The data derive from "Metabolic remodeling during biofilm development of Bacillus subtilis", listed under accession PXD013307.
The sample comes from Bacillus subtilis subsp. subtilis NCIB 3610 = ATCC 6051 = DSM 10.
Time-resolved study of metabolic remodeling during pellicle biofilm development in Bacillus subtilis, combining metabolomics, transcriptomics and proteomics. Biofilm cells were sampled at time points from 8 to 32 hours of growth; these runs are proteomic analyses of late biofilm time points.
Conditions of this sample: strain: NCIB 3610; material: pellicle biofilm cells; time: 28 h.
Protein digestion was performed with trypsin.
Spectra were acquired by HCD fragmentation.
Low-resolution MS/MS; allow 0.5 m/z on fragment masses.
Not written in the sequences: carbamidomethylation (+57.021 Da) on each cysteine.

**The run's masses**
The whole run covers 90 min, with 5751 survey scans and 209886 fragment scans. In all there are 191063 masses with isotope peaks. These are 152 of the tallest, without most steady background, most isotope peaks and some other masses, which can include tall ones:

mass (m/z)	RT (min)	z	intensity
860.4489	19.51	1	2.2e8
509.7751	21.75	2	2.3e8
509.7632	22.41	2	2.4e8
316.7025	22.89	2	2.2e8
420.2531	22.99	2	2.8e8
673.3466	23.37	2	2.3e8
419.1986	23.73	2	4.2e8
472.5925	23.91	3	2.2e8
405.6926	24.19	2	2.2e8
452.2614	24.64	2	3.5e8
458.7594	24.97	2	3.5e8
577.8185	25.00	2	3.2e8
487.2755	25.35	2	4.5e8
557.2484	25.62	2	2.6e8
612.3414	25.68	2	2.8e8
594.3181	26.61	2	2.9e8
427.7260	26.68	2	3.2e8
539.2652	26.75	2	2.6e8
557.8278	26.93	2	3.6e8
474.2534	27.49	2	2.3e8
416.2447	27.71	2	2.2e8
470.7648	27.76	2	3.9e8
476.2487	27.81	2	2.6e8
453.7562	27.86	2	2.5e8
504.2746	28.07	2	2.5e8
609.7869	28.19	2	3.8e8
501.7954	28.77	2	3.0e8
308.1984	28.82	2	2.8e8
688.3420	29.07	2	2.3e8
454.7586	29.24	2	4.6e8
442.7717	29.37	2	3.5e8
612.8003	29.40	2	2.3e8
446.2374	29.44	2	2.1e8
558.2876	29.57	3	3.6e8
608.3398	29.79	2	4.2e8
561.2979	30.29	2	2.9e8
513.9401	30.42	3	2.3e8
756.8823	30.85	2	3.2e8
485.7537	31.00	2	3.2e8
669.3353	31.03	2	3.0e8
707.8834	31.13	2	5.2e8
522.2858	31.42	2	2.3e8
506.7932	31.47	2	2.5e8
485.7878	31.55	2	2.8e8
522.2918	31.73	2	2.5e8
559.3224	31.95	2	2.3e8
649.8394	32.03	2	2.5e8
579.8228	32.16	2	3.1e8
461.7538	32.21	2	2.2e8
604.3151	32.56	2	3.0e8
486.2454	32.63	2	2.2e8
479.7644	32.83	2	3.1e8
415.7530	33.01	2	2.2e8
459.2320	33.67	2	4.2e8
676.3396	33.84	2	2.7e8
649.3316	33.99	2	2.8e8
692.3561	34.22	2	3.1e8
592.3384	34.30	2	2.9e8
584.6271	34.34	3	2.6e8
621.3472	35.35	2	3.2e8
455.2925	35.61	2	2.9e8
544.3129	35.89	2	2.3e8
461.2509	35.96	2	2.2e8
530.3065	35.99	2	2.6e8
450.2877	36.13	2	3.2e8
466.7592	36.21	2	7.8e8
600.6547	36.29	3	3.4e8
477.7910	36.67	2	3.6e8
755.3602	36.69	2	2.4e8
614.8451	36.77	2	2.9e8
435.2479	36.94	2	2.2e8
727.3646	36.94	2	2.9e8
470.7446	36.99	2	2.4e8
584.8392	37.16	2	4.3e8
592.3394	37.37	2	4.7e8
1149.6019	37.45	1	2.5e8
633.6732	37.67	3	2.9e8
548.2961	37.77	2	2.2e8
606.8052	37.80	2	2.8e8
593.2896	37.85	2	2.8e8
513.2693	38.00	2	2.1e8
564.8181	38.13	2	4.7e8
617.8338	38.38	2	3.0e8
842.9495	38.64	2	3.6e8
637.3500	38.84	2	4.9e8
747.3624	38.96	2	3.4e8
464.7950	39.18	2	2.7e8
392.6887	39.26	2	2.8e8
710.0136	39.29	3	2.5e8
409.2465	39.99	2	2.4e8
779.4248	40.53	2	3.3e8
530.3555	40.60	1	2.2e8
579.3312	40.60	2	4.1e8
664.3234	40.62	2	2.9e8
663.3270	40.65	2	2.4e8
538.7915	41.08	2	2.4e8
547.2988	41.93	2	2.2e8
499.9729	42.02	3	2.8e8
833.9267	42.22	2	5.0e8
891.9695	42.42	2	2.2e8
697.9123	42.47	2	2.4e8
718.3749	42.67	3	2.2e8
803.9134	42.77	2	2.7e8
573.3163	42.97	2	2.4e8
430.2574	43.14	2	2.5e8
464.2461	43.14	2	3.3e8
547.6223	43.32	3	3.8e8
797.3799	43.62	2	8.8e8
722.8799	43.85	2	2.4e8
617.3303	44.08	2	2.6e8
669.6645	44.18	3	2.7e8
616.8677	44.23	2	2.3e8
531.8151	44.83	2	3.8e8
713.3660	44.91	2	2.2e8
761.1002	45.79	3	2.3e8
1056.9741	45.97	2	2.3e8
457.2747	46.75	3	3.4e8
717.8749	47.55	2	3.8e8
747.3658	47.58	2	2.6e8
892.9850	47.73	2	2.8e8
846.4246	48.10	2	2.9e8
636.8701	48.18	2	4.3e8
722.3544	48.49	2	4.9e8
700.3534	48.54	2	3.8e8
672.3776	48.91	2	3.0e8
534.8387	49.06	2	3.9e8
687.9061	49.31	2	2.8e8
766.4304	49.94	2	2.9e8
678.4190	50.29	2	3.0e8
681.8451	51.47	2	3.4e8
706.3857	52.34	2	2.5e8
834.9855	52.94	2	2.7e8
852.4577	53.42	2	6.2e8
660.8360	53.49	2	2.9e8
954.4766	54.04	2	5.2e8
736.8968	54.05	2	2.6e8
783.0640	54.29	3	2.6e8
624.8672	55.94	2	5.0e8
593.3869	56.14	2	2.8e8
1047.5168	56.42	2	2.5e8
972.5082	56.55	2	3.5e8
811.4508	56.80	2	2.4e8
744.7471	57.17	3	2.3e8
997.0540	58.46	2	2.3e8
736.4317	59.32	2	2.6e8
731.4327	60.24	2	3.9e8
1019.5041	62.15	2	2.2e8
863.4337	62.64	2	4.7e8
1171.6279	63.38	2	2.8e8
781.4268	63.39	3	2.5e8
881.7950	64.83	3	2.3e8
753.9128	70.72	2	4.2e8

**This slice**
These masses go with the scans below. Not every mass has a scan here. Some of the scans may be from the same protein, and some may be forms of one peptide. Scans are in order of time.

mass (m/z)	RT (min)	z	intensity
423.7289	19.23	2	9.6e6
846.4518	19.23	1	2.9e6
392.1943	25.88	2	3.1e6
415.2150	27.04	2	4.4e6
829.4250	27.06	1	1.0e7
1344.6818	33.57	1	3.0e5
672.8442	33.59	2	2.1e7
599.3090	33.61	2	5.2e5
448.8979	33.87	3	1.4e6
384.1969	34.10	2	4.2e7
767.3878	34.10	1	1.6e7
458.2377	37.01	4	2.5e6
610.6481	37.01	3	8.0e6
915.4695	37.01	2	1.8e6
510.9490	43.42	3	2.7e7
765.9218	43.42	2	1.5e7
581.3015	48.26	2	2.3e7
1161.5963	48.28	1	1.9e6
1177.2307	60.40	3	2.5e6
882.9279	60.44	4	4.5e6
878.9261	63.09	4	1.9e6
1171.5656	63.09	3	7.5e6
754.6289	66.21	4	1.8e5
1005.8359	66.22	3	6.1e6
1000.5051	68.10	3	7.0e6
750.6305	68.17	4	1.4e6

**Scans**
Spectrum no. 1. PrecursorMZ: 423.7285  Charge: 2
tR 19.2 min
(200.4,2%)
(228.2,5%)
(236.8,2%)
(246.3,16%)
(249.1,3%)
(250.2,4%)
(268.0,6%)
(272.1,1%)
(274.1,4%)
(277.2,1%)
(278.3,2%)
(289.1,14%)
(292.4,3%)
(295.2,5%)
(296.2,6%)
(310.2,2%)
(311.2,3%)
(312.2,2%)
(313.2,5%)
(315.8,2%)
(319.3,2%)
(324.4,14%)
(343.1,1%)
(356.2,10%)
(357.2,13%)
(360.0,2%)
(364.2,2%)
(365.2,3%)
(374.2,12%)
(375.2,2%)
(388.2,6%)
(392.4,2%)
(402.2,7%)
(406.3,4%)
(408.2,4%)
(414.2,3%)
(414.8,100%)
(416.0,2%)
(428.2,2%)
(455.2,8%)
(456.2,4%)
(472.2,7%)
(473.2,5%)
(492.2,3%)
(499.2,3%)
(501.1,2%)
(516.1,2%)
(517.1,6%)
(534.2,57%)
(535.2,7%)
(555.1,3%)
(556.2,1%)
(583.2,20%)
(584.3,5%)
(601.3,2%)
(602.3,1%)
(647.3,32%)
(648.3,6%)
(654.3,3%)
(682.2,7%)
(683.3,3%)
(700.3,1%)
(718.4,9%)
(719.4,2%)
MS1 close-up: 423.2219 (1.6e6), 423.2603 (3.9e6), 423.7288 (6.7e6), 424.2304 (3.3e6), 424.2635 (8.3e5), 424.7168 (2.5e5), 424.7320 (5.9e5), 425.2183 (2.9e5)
Peak labels: y2 = 246.3, b3-18 = 295.2, b3-17 = 296.2, b3 = 313.2, y5^2 = 324.4, y3-18 = 356.2, y3-17 = 357.2, y3 = 374.2, y3 isotope = 375.2, precursor-18^2 = 414.8, b4-18 = 455.2, y4 = 534.2, y4 isotope = 535.2, b5-18 = 583.2, b5-18 isotope = 584.3, b5 = 601.3, y5 = 647.3, y5 isotope = 648.3, b6-18 = 682.2, y6 = 718.4, y6 isotope = 719.4
Leading candidate: QALCQVK [secure, 99%]

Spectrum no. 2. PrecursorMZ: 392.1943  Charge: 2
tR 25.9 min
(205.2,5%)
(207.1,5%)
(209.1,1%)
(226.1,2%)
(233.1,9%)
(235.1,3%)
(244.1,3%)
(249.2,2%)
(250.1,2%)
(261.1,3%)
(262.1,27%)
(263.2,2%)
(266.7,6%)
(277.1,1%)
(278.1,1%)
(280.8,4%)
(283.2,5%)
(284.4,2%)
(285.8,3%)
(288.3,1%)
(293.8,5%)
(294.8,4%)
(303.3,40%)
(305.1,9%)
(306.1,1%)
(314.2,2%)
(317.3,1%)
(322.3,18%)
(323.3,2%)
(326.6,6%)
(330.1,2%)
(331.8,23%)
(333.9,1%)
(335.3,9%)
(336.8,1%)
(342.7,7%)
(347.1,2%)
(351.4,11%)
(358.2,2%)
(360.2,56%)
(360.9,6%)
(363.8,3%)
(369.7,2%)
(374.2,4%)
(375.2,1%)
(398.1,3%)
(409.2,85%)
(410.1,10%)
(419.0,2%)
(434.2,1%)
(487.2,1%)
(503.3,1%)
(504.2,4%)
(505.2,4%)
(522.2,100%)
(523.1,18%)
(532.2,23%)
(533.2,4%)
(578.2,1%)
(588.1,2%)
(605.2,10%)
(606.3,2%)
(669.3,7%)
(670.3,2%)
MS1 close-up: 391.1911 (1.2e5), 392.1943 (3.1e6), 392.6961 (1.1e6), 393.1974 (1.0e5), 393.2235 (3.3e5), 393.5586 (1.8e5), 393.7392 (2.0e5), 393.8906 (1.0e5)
Peak labels: b3-18 = 244.1, b3 = 262.1, y2-17 = 305.1, y2 = 322.3, y5^2 = 335.3, y3 = 409.2, y3 isotope = 410.1, y4-18 = 504.2, y4 = 522.2, y4 isotope = 523.1, y5 = 669.3, y5 isotope = 670.3
Leading candidate: GGM(ox)LSFR [secure, 99%]

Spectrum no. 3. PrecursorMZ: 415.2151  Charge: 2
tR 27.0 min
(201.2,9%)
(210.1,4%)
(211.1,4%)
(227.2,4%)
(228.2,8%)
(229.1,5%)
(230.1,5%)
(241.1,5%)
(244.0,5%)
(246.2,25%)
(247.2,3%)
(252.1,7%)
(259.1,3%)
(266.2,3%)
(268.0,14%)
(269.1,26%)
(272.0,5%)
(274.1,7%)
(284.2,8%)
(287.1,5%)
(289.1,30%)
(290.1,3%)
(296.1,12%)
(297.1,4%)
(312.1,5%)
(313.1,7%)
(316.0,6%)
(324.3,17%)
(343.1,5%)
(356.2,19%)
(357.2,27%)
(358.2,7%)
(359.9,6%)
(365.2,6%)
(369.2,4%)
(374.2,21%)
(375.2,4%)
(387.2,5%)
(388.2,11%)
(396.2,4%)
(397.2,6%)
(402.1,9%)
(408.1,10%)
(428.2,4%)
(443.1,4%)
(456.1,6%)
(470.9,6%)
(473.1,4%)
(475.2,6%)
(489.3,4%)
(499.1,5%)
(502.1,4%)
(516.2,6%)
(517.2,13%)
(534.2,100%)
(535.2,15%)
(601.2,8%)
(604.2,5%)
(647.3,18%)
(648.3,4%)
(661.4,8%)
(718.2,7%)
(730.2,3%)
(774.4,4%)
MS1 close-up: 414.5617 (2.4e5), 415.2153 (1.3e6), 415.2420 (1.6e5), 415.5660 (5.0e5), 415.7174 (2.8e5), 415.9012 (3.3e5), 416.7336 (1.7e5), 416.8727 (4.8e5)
Compared with scan 1, this peptide measures about 17.03 Da lighter. Recurring here: that scan's y2, y3, y4, y5 and y5^2. Shifted by that mass: that scan's b3 to 296.1.
Peak labels: y2-18 = 228.2, y2 = 246.2, b3 = 296.1, y5^2 = 324.3, y3-18 = 356.2, y3-17 = 357.2, y3-17 isotope = 358.2, y3 = 374.2, y3 isotope = 375.2, b4 = 456.1, y4-17 = 517.2, y4 = 534.2, y4 isotope = 535.2, y5 = 647.3, y5 isotope = 648.3
Leading candidate: (pyro)-QALCQVK [secure, 98%]

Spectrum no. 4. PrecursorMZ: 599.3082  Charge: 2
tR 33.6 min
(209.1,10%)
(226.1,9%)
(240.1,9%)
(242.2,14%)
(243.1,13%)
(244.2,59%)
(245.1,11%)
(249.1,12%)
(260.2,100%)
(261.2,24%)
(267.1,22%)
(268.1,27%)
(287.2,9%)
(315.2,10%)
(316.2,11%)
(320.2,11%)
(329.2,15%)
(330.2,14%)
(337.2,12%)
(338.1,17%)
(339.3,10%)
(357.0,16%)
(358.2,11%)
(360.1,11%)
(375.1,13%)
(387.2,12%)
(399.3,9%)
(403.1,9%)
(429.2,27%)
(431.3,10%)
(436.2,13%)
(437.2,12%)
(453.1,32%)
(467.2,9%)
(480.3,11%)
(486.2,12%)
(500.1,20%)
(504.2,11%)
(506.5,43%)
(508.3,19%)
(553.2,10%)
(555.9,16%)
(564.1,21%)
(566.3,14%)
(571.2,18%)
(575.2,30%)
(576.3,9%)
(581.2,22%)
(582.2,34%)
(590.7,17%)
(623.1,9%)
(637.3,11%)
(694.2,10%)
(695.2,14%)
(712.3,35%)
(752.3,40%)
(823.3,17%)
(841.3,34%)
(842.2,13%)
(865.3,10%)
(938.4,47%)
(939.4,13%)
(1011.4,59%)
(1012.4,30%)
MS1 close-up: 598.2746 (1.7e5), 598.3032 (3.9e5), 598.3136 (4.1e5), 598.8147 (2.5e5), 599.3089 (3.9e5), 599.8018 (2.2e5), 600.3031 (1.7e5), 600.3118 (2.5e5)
Peak labels: b3-18 = 226.1, b3 = 244.2, y2 = 260.2, a4 = 329.2, y3 = 375.1, b5 = 486.2, y4 = 504.2, y9^2 = 506.5, y10^2 = 555.9, y5 = 575.2, y5 isotope = 576.3, b6 = 623.1, b7 = 694.2, y6 = 712.3, b8 = 823.3, y7 = 841.3, y7 isotope = 842.2, b9 = 938.4, b9 isotope = 939.4, y9 = 1011.4, y9 isotope = 1012.4
Leading candidate: SVGIEHAEDLK [secure, 99%]

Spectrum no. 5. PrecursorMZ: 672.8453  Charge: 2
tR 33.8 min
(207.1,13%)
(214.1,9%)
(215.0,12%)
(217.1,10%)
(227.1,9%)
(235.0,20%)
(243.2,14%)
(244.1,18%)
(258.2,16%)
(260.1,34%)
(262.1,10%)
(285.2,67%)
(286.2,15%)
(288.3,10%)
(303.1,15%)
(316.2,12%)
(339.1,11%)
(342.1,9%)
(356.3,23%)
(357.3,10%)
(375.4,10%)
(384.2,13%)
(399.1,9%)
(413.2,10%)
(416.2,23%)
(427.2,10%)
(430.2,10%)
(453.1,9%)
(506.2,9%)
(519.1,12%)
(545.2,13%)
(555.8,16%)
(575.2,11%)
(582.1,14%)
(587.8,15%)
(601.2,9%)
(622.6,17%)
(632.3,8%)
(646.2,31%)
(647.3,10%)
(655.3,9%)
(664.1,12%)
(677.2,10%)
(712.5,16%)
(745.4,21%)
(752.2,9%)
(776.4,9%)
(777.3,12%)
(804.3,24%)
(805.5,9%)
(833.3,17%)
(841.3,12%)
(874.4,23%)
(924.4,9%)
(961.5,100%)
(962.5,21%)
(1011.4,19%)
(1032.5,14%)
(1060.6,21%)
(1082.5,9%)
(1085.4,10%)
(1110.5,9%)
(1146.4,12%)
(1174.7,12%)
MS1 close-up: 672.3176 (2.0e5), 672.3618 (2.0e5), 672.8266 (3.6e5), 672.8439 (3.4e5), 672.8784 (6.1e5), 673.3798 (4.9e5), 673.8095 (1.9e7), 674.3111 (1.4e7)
Compared with scan 4, this peptide measures about 147.07 Da heavier. The two peak together, so the shorter may have broken off the longer in the ion source. The peaks in common include scan 4's y2, y5, y6, y9, y9^2 and y10^2. Moved by the same mass: that scan's b9 to 1085.4 (b10 here).
Peak labels: a2 = 207.1, b2-18 = 217.1, b2 = 235.0, y2-17 = 243.2, y2 = 260.1, b3-18 = 316.2, y9^2 = 506.2, y10^2 = 555.8, y5 = 575.2, precursor-18^2 = 664.1, y6 = 712.5, b7-18 = 752.2, y7 or b8 = 841.3, y9 = 1011.4, b10 = 1085.4, y10 = 1110.5
Leading candidate: FSVGIEHAEDLK [secure, 99%]

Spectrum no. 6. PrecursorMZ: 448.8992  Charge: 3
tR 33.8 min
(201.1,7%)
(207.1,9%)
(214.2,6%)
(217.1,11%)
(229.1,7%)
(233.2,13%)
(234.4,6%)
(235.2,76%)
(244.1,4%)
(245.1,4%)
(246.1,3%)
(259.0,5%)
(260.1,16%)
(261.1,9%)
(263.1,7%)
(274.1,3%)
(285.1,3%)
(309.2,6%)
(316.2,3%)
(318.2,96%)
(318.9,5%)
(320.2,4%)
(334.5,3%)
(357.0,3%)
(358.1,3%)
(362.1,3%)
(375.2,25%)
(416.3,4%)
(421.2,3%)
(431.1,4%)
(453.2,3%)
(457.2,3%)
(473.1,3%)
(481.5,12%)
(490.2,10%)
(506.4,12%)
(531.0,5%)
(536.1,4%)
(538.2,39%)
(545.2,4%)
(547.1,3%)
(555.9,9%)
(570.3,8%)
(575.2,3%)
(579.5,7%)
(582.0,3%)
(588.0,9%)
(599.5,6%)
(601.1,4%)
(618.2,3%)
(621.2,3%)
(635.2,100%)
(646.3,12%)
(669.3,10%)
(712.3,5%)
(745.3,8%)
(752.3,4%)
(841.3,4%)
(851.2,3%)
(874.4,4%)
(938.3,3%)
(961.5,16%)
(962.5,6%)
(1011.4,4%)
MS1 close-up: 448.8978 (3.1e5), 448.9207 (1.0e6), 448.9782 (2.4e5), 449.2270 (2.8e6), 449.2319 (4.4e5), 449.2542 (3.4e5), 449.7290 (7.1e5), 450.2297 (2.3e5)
The same neutral mass as scan 5, in a different charge state and at about the same time. The peaks in common include that scan's b2, y2, y5, y6, y9, y9^2 and y10^2.
Peak labels: a2 = 207.1, b2-18 = 217.1, b2 = 235.2, y2 = 260.1, b3-18 = 316.2, y3 = 375.2, y9^2 = 506.4, y10^2 = 555.9, y5 = 575.2, y11^2 = 599.5, y6 = 712.3, y9 = 1011.4
Leading candidate: FSVGIEHAEDLK [secure, 99%]

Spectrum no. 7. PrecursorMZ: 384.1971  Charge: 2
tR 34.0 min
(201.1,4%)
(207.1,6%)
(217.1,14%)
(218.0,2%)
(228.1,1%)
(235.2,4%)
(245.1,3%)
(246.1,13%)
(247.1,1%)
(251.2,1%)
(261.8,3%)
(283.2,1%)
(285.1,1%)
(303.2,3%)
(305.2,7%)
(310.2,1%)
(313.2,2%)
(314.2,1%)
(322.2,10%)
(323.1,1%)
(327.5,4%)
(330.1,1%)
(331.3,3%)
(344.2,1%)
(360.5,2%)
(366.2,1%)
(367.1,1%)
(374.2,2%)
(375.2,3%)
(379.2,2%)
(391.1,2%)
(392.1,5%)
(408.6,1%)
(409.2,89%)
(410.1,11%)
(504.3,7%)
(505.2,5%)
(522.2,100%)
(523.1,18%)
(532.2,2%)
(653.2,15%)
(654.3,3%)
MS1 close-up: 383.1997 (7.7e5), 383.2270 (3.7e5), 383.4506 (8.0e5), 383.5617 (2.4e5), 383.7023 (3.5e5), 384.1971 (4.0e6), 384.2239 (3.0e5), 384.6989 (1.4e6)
Compared with scan 2, this peptide measures about 15.99 Da lighter. Shared peaks include that scan's y2, y3 and y4. Moved by the same mass: scan 2's b3 to 246.1, y5 to 653.2.
Peak labels: b3 = 246.1, y4^2 = 261.8, y2-17 = 305.2, y2 = 322.2, precursor-18^2 = 375.2, y3-17 = 392.1, y3 = 409.2, y3 isotope = 410.1, y4-18 = 504.3, y4 = 522.2, y4 isotope = 523.1, y5 = 653.2, y5 isotope = 654.3
Leading candidate: GGMLSFR [probable, 95%]

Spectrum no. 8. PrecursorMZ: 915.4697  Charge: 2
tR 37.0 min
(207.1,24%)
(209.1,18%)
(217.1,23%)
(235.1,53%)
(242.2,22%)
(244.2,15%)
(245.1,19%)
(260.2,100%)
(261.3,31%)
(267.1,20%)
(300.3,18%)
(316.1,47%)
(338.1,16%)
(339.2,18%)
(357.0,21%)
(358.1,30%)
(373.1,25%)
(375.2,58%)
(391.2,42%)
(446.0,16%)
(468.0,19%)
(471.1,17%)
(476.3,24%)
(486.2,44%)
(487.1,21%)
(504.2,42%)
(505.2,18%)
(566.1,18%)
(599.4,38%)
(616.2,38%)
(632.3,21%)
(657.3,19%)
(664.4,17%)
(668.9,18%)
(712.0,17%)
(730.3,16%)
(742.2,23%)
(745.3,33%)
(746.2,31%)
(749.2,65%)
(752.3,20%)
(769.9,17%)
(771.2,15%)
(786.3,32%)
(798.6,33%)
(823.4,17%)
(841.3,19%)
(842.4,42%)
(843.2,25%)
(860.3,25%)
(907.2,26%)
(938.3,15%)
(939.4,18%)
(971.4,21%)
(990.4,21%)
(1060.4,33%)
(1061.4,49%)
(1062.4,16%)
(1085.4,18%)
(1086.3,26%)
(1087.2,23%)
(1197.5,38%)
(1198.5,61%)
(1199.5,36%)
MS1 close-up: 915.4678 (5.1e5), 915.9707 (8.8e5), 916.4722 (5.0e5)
Relative to scan 5, this peptide measures about 485.25 Da heavier. Recurring here: that scan's b2, b10 and y2. Shifted by that mass, divided by the ion's charge: scan 5's y5 to 1060.4 (y9 here), y6 to 1197.5 (y10 here), y9^2 to 749.2 (y13^2 here), y10^2 to 798.6 (y14^2 here).
Peak labels: a2 = 207.1, b2-18 = 217.1, b2 = 235.1, y2-18 = 242.2, y2 = 260.2, b3-18 = 316.1, b4-18 = 373.1, y3 = 375.2, b4 = 391.2, a5 = 476.3, y4 or b5 = 504.2, y10^2 = 599.4, y5 = 632.3, y6 = 745.3, y13^2 = 749.2, b7-18 = 752.3, y14^2 = 798.6, b8-18 = 823.4, b8 = 841.3, y7 = 860.3, y8-18 = 971.4, y9 = 1060.4, b10 = 1085.4, y10 = 1197.5, b11 = 1198.5, b11 isotope = 1199.5
Leading candidate: FSVGIEHAEDLKEDLK [secure, 99%]

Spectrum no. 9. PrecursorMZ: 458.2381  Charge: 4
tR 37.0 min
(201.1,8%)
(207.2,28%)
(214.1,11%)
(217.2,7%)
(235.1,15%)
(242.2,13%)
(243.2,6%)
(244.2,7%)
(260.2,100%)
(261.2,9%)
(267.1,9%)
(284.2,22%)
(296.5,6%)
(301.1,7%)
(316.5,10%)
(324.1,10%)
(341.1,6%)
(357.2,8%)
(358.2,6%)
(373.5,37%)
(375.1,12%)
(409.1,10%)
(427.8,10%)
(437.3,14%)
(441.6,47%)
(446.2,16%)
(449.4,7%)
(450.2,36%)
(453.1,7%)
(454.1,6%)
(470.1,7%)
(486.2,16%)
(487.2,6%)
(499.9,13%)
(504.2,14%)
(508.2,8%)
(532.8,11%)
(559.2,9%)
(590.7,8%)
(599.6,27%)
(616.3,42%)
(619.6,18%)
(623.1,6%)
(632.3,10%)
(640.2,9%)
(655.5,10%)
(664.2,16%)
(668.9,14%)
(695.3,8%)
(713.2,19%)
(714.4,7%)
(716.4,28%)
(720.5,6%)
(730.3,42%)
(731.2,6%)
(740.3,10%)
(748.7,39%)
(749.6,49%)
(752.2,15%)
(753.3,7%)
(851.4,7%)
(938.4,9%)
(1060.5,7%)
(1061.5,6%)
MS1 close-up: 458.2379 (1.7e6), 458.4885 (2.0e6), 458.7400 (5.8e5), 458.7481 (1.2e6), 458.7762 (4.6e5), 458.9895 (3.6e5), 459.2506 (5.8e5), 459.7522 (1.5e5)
The same neutral mass as scan 8, in a different charge state and at about the same time. The peaks in common include scan 8's b2, y2, y3, y5, y9 and y13^2.
Peak labels: a2 = 207.2, b2 = 235.1, y2-18 = 242.2, y2 = 260.2, y3-18 = 357.2, y6^2 = 373.5, y3 = 375.1, y4 or b5 = 504.2, y14^3 = 532.8, y10^2 or b11^2 = 599.6, y5 = 632.3, y11^2 or b12^2 = 664.2, y12^2 = 720.5, y13^2 = 748.7, y9 = 1060.5, y9 isotope = 1061.5
Leading candidate: FSVGIEHAEDLKEDLK [secure, 99%]

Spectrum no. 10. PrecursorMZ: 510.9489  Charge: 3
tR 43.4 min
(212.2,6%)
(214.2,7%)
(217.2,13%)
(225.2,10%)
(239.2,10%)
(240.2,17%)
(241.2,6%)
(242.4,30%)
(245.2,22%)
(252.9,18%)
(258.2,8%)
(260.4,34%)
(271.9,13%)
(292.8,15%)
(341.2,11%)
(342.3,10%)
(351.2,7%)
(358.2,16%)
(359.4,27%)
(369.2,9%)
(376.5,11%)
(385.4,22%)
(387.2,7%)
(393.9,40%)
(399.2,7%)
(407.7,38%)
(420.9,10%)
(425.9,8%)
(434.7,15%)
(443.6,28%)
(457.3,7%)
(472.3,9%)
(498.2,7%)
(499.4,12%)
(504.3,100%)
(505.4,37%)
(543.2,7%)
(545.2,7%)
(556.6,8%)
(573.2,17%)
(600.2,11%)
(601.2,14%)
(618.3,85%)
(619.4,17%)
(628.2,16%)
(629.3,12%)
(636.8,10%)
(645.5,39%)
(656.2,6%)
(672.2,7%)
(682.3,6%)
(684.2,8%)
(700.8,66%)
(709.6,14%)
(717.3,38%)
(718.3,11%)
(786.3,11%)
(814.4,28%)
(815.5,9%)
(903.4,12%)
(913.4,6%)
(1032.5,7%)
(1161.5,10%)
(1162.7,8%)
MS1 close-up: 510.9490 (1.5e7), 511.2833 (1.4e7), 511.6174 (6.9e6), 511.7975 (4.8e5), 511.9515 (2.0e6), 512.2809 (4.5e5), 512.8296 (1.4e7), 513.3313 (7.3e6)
Peak labels: a2 = 214.2, b2 or y2-18 = 242.4, y4^2 = 252.9, y2 = 260.4, y6^2 = 359.4, b6^2 = 407.7, b7^2 = 457.3, b4 = 499.4, y4 = 504.3, y4 isotope = 505.4, y5-18 or a5 = 600.2, y5-17 = 601.2, y5 = 618.3, y5 isotope = 619.4, b5 = 628.2, y10^2 = 645.5, y11^2 = 709.6, y6 = 717.3, y6 isotope = 718.3, b6 = 814.4, b6 isotope = 815.5, y7 = 903.4, b7 = 913.4, y8 = 1032.5, y9 = 1161.5, y9 isotope = 1162.7
Leading candidate: LQKEEWVNPFLK [secure, 99%]

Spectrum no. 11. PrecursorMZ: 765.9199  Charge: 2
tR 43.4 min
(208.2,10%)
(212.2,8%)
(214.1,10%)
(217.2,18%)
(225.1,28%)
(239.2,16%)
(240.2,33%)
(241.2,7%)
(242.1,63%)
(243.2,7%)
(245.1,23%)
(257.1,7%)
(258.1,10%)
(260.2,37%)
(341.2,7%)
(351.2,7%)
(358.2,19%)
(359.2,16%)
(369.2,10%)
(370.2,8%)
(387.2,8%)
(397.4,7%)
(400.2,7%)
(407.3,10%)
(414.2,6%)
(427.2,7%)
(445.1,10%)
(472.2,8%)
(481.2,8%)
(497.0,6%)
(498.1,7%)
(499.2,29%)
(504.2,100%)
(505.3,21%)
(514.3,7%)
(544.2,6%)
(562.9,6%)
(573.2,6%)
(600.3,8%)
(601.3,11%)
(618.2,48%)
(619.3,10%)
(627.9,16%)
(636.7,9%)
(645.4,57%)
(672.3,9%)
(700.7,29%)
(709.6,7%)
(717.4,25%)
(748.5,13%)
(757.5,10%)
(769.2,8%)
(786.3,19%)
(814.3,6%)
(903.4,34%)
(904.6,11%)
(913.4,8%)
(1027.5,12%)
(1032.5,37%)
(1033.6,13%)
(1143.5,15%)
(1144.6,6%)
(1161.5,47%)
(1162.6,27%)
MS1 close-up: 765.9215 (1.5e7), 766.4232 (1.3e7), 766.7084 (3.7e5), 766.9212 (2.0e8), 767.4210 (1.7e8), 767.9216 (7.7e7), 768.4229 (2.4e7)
Same neutral mass as scan 10, in a different charge state and at about the same time. Shared peaks include scan 10's y2, y4, y5, y6, y7, y8, y9 and y10^2.
Peak labels: a2 = 214.1, b2-17 = 225.1, b2 or y2-18 = 242.1, y2 = 260.2, y3 = 407.3, b4-18 = 481.2, b4 = 499.2, y4 = 504.2, y4 isotope = 505.3, b8^2 = 514.3, y5-17 = 601.3, y5 = 618.2, y5 isotope = 619.3, y10^2 = 645.4, y6 = 717.4, a6 = 786.3, b6 = 814.3, y7 = 903.4, y7 isotope = 904.6, b7 = 913.4, b8 = 1027.5, y8 = 1032.5, y8 isotope = 1033.6, y9-18 = 1143.5, y9-18 isotope = 1144.6, y9 = 1161.5, y9 isotope = 1162.6
Leading candidate: LQKEEWVNPFLK [secure, 99%]

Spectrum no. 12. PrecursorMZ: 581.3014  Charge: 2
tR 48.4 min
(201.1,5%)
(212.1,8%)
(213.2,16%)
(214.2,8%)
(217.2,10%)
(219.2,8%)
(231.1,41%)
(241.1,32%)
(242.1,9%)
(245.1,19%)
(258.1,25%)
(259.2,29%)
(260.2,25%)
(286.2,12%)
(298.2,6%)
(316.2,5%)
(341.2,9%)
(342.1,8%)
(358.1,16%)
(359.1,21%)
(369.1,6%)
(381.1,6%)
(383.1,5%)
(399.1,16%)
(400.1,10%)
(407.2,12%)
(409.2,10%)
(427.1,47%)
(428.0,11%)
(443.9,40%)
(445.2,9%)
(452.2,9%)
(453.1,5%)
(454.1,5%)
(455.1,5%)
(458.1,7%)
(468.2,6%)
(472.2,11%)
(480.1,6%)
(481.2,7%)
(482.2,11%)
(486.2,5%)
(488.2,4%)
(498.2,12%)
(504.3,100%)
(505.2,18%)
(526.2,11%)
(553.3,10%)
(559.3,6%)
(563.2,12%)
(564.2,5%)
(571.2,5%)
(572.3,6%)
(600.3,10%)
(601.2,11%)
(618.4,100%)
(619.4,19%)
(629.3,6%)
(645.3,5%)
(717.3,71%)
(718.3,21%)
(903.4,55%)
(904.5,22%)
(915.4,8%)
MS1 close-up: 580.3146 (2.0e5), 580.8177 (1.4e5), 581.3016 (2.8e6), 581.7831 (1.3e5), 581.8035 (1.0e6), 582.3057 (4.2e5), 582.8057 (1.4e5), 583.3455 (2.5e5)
Compared with scan 10, the neutral mass is about 369.24 Da lighter. Recurring here: that scan's y4, y5, y6, y6^2 and y7. Shifted by that mass: scan 10's b5 to 259.2 (b2 here), b6 to 445.2 (b3 here).
Peak labels: a2 = 231.1, b2-18 = 241.1, b2 = 259.2, y6^2 = 359.1, y3 = 407.2, b3-18 = 427.1, b3-18 isotope = 428.0, b3 = 445.2, y7^2 = 452.2, y4 = 504.3, y4 isotope = 505.2, b4-18 = 526.2, precursor-18^2 = 572.3, y5 = 618.4, y5 isotope = 619.4, y6 = 717.3, y6 isotope = 718.3, y7 = 903.4, y7 isotope = 904.5
Leading candidate: EEWVNPFLK [secure, 99%]

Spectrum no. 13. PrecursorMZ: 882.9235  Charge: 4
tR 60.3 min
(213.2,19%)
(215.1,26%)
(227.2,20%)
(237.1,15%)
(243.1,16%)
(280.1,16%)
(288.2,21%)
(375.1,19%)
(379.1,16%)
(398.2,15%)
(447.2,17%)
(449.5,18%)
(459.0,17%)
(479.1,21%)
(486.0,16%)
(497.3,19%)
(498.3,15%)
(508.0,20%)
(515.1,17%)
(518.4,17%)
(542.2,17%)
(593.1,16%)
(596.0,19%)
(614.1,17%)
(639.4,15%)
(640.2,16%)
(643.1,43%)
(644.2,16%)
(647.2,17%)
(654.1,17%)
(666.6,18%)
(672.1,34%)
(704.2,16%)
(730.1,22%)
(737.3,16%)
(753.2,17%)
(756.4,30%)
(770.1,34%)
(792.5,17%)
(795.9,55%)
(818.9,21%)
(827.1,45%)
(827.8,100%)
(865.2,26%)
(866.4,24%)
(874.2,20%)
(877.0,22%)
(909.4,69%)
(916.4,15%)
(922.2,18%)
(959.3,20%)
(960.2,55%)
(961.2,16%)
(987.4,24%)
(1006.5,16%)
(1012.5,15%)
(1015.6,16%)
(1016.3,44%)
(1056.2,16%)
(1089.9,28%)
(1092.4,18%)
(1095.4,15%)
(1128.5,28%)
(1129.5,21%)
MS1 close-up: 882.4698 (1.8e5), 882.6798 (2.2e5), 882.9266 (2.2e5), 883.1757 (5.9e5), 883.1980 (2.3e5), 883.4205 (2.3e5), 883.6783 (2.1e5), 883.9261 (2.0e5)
Peak labels: b2 = 215.1, y2 = 288.2, b3 = 375.1, b5 = 593.1, y16^3 = 640.2, y5 = 643.1, y5 isotope = 644.2, b6-18 = 704.2, y6 = 756.4, y14^2 = 827.8, y15^2 = 909.4, b8 = 922.2, y16^2 = 959.3, y17^2 = 1016.3, y18^2 = 1089.9
Leading candidate: TICFAESLGGVESFITYPATQTHM(ox)DIPEEIR [probable, 90%]

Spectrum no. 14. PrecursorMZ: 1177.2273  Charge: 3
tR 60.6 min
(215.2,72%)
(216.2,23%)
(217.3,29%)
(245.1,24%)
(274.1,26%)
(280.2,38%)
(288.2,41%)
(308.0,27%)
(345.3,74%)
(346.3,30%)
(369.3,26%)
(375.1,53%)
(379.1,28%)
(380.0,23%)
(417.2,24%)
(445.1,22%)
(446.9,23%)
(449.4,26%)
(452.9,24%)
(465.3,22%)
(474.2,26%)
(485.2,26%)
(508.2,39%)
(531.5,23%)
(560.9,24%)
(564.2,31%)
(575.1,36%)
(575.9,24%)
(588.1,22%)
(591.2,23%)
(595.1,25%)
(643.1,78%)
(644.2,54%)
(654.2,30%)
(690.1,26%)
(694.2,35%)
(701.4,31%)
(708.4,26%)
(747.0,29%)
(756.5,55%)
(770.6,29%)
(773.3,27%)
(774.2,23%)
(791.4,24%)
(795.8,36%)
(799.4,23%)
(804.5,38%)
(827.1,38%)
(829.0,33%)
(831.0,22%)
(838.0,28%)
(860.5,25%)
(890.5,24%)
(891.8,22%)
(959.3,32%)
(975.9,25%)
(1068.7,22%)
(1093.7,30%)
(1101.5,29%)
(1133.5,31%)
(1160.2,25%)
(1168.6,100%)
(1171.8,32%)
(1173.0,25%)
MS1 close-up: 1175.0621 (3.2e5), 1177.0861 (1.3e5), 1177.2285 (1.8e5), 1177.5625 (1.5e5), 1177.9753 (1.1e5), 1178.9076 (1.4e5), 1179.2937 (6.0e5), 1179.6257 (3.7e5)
Peak labels: b2 = 215.2, y2 = 288.2, b3 = 375.1, y3 = 417.2, y6 = 756.5, b7-18 = 791.4, y16^2 = 959.3, y19^2 = 1133.5
Leading candidate: TICFAESLGGVESFITYPATQTHM(ox)DIPEEIR as its M+1 isotope [probable, 90%]

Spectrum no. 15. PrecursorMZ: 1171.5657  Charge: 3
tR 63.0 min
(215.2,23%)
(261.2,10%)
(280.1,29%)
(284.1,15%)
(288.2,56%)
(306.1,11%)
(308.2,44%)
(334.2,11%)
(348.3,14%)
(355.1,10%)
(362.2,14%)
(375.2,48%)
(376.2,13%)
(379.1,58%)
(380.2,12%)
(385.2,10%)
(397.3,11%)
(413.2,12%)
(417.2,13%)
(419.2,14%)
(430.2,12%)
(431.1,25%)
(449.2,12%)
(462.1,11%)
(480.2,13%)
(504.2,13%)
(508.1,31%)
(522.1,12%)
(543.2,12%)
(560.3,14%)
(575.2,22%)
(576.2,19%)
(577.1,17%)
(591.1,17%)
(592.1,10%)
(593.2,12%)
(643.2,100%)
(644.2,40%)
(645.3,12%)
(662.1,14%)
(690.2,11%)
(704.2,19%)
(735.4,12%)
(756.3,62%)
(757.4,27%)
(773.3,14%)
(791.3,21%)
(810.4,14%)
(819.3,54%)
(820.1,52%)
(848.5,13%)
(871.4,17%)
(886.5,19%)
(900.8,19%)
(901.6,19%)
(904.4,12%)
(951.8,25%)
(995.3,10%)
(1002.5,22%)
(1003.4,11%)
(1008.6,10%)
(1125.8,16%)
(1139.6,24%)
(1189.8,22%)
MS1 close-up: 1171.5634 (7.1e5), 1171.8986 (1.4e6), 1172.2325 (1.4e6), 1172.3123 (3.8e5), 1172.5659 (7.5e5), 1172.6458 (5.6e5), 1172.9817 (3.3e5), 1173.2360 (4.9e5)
Compared with scan 13, this peptide measures about 15.99 Da lighter. The peaks in common include that scan's b2, b3, b5, y2, y5 and y6.
Peak labels: b2 = 215.2, y2 = 288.2, b3 = 375.2, b3 isotope = 376.2, y3 = 417.2, b5 = 593.2, y5 = 643.2, y5 isotope = 644.2, y12^2 = 735.4, y6 = 756.3, y6 isotope = 757.4, y14^2 = 819.3, y7 = 871.4, b8-18 = 904.4, y8 = 1002.5, y8 isotope = 1003.4, y9 = 1139.6, y20^2 = 1189.8
Leading candidate: TICFAESLGGVESFITYPATQTHMDIPEEIR [secure, 99%]

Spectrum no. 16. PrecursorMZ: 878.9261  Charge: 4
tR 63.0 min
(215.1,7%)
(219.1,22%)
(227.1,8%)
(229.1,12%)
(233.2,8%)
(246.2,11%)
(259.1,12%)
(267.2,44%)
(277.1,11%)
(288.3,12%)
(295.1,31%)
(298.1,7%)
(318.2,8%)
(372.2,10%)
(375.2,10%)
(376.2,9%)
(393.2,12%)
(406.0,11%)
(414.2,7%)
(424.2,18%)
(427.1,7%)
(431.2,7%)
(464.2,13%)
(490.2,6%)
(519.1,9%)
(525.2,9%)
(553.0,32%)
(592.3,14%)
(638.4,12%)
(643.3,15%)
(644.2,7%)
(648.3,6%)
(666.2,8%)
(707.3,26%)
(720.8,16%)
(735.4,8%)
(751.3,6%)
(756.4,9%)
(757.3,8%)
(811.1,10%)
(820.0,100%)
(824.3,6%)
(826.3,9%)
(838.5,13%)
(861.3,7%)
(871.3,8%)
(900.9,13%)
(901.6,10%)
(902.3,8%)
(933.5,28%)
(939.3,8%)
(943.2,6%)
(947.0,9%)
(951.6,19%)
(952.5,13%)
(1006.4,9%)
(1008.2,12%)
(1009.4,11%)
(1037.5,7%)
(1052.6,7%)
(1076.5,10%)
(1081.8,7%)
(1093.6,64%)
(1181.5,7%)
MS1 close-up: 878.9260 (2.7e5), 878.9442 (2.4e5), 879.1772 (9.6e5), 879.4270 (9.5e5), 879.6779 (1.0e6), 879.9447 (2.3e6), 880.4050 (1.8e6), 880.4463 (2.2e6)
Same neutral mass as scan 15, at another charge and at about the same time. The peaks in common include that scan's b2, b3, y2, y5, y6, y7 and y12^2.
Peak labels: b2 = 215.1, y2 = 288.3, b3 = 375.2, y5 = 643.3, y5 isotope = 644.2, y12^2 = 735.4, y6 = 756.4, y7 = 871.3, y15^2 = 900.9, y24^3 = 902.3, y16^2 = 951.6, y17^2 = 1008.2, y18^2 = 1081.8
Leading candidate: TICFAESLGGVESFITYPATQTHMDIPEEIR [probable, 90%]

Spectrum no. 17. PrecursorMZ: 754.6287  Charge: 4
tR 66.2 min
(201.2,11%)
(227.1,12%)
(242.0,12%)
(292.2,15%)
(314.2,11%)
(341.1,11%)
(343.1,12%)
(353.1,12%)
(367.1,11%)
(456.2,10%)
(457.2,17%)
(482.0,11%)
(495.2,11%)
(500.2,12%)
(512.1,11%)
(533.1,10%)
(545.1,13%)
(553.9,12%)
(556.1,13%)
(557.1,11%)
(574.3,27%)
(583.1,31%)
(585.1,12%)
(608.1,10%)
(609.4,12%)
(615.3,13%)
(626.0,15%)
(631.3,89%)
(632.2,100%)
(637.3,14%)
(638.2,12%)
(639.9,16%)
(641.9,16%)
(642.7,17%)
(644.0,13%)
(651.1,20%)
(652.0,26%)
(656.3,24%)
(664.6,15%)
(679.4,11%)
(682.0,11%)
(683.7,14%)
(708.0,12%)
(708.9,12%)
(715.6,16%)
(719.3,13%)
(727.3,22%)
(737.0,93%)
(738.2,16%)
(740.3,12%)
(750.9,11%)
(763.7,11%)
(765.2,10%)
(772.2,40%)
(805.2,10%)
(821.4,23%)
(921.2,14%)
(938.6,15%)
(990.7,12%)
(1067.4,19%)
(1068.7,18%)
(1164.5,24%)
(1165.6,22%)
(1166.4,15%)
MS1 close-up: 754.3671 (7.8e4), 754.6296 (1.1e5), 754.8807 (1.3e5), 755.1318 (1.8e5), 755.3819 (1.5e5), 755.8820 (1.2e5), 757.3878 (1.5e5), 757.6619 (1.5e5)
Peak labels: y9^2 = 583.1, y10^2 = 631.3, b12^2 = 708.0, b14^2 = 772.2, b15^2 = 821.4, y8 = 1067.4, y9 = 1164.5, y9 isotope = 1165.6
Leading candidate: LGEEM(ox)FQHQNAIGAVLPPFDSWLLMR [probable, 90%]

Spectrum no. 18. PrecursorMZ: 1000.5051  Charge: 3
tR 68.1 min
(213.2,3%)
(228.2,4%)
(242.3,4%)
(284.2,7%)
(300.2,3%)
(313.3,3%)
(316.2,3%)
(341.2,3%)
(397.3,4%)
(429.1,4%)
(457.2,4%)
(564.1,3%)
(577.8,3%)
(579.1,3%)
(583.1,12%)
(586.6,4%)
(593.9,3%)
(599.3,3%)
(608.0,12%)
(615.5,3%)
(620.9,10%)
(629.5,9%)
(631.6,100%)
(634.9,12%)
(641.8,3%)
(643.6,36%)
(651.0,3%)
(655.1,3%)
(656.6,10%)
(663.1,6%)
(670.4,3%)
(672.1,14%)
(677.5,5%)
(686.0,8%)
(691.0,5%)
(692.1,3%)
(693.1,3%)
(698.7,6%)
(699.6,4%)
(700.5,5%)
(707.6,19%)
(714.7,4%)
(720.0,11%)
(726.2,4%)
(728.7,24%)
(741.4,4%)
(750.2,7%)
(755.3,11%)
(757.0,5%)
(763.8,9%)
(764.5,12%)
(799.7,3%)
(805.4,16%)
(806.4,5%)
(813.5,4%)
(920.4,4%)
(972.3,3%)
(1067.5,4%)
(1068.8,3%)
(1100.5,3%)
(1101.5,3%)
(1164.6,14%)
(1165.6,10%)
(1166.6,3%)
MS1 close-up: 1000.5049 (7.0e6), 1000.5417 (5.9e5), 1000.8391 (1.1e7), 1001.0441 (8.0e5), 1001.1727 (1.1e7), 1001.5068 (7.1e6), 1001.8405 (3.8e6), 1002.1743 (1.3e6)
Compared with scan 17, this peptide measures about 15.99 Da lighter. Recurring here: that scan's y8, y9, y9^2 and y10^2. Shifted by that mass, divided by the ion's charge: that scan's b14^2 to 763.8, b15^2 to 813.5.
Peak labels: b3 = 300.2, b4 = 429.1, y9^2 = 583.1, b10^2 = 608.0, y10^2 = 631.6, b11^2 = 643.6, b13^2 = 728.7, b14-18^2 or b14-17^2 = 755.3, b14^2 = 763.8, y6 = 805.4, y6 isotope = 806.4, b15^2 = 813.5, y7 = 920.4, b8 = 972.3, y8 = 1067.5, b9 = 1100.5, b9 isotope = 1101.5, y9 = 1164.6, y9 isotope = 1165.6
Leading candidate: LGEEMFQHQNAIGAVLPPFDSWLLMR [secure, 99%]

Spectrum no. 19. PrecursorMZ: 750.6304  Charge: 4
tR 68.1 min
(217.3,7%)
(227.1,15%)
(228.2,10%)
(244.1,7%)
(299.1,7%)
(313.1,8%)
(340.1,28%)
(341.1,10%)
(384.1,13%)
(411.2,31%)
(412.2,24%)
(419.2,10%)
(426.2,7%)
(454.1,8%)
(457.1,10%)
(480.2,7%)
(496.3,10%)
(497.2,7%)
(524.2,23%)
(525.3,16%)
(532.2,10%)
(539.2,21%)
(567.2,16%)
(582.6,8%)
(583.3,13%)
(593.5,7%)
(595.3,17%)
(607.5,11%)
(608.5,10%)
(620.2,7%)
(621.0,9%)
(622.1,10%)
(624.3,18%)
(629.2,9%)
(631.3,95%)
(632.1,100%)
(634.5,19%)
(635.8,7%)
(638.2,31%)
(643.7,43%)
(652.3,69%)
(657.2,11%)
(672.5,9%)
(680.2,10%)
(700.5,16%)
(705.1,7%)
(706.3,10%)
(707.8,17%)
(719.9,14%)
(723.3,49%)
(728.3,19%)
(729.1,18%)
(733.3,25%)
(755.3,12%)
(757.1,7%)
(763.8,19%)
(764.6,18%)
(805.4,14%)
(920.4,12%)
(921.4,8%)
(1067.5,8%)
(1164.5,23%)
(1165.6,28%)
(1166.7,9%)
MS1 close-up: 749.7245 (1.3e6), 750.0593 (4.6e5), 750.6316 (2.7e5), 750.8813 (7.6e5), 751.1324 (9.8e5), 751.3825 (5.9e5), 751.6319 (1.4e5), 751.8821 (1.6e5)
Same neutral mass as scan 18, in a different charge state and at about the same time. Shared peaks include that scan's b11^2, b13^2, y6, y7, y8, y9 and y10^2.
Peak labels: b4-18 = 411.2, y3 = 419.2, y4 = 532.2, y10^2 = 631.3, b11^2 = 643.7, b13^2 = 728.3, y6 = 805.4, y7 = 920.4, y7 isotope = 921.4, y8 = 1067.5, y9 = 1164.5
Leading candidate: LGEEMFQHQNAIGAVLPPFDSWLLMR [probable, 90%]

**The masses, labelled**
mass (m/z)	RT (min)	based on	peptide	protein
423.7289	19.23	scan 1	QALCQVK	metI
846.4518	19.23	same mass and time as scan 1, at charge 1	QALCQVK	metI
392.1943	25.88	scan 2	GGM(ox)LSFR	metI
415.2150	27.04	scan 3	(pyro)-QALCQVK	metI
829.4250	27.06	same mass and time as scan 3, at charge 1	(pyro)-QALCQVK	metI
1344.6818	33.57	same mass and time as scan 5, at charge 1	FSVGIEHAEDLK	metI
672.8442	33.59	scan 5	FSVGIEHAEDLK	metI
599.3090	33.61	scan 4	SVGIEHAEDLK	metI
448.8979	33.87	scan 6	FSVGIEHAEDLK	metI
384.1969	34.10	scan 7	GGMLSFR	metI
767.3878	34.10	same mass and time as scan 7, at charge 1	GGMLSFR	metI
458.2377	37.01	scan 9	FSVGIEHAEDLKEDLK	metI
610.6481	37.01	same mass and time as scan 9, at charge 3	FSVGIEHAEDLKEDLK	metI
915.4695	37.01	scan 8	FSVGIEHAEDLKEDLK	metI
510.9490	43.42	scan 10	LQKEEWVNPFLK	metI
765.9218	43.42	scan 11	LQKEEWVNPFLK	metI
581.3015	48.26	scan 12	EEWVNPFLK	metI
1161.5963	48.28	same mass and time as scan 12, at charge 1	EEWVNPFLK	metI
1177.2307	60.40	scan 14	TICFAESLGGVESFITYPATQTHM(ox)DIPEEIR as its M+1 isotope	metI
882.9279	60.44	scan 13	TICFAESLGGVESFITYPATQTHM(ox)DIPEEIR	metI
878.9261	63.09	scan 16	TICFAESLGGVESFITYPATQTHMDIPEEIR	metI
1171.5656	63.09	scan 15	TICFAESLGGVESFITYPATQTHMDIPEEIR	metI
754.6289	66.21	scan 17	LGEEM(ox)FQHQNAIGAVLPPFDSWLLMR	metI
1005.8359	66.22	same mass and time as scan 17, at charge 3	LGEEM(ox)FQHQNAIGAVLPPFDSWLLMR	metI
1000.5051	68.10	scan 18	LGEEMFQHQNAIGAVLPPFDSWLLMR	metI
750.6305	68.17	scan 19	LGEEMFQHQNAIGAVLPPFDSWLLMR	metI

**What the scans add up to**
- Scans 1, 2, 3, 4, 5, 6, 7, 8, 9, 10, 11, 12, 13, 14, 15, 16, 17, 18 and 19: 9 peptides of Cystathionine gamma-synthase/O-acetylhomoserine (thiol)-lyase (metI, O31631). These scans cover residues 217-242, 280-298, 302-332 and 344-366 of its 373 residues.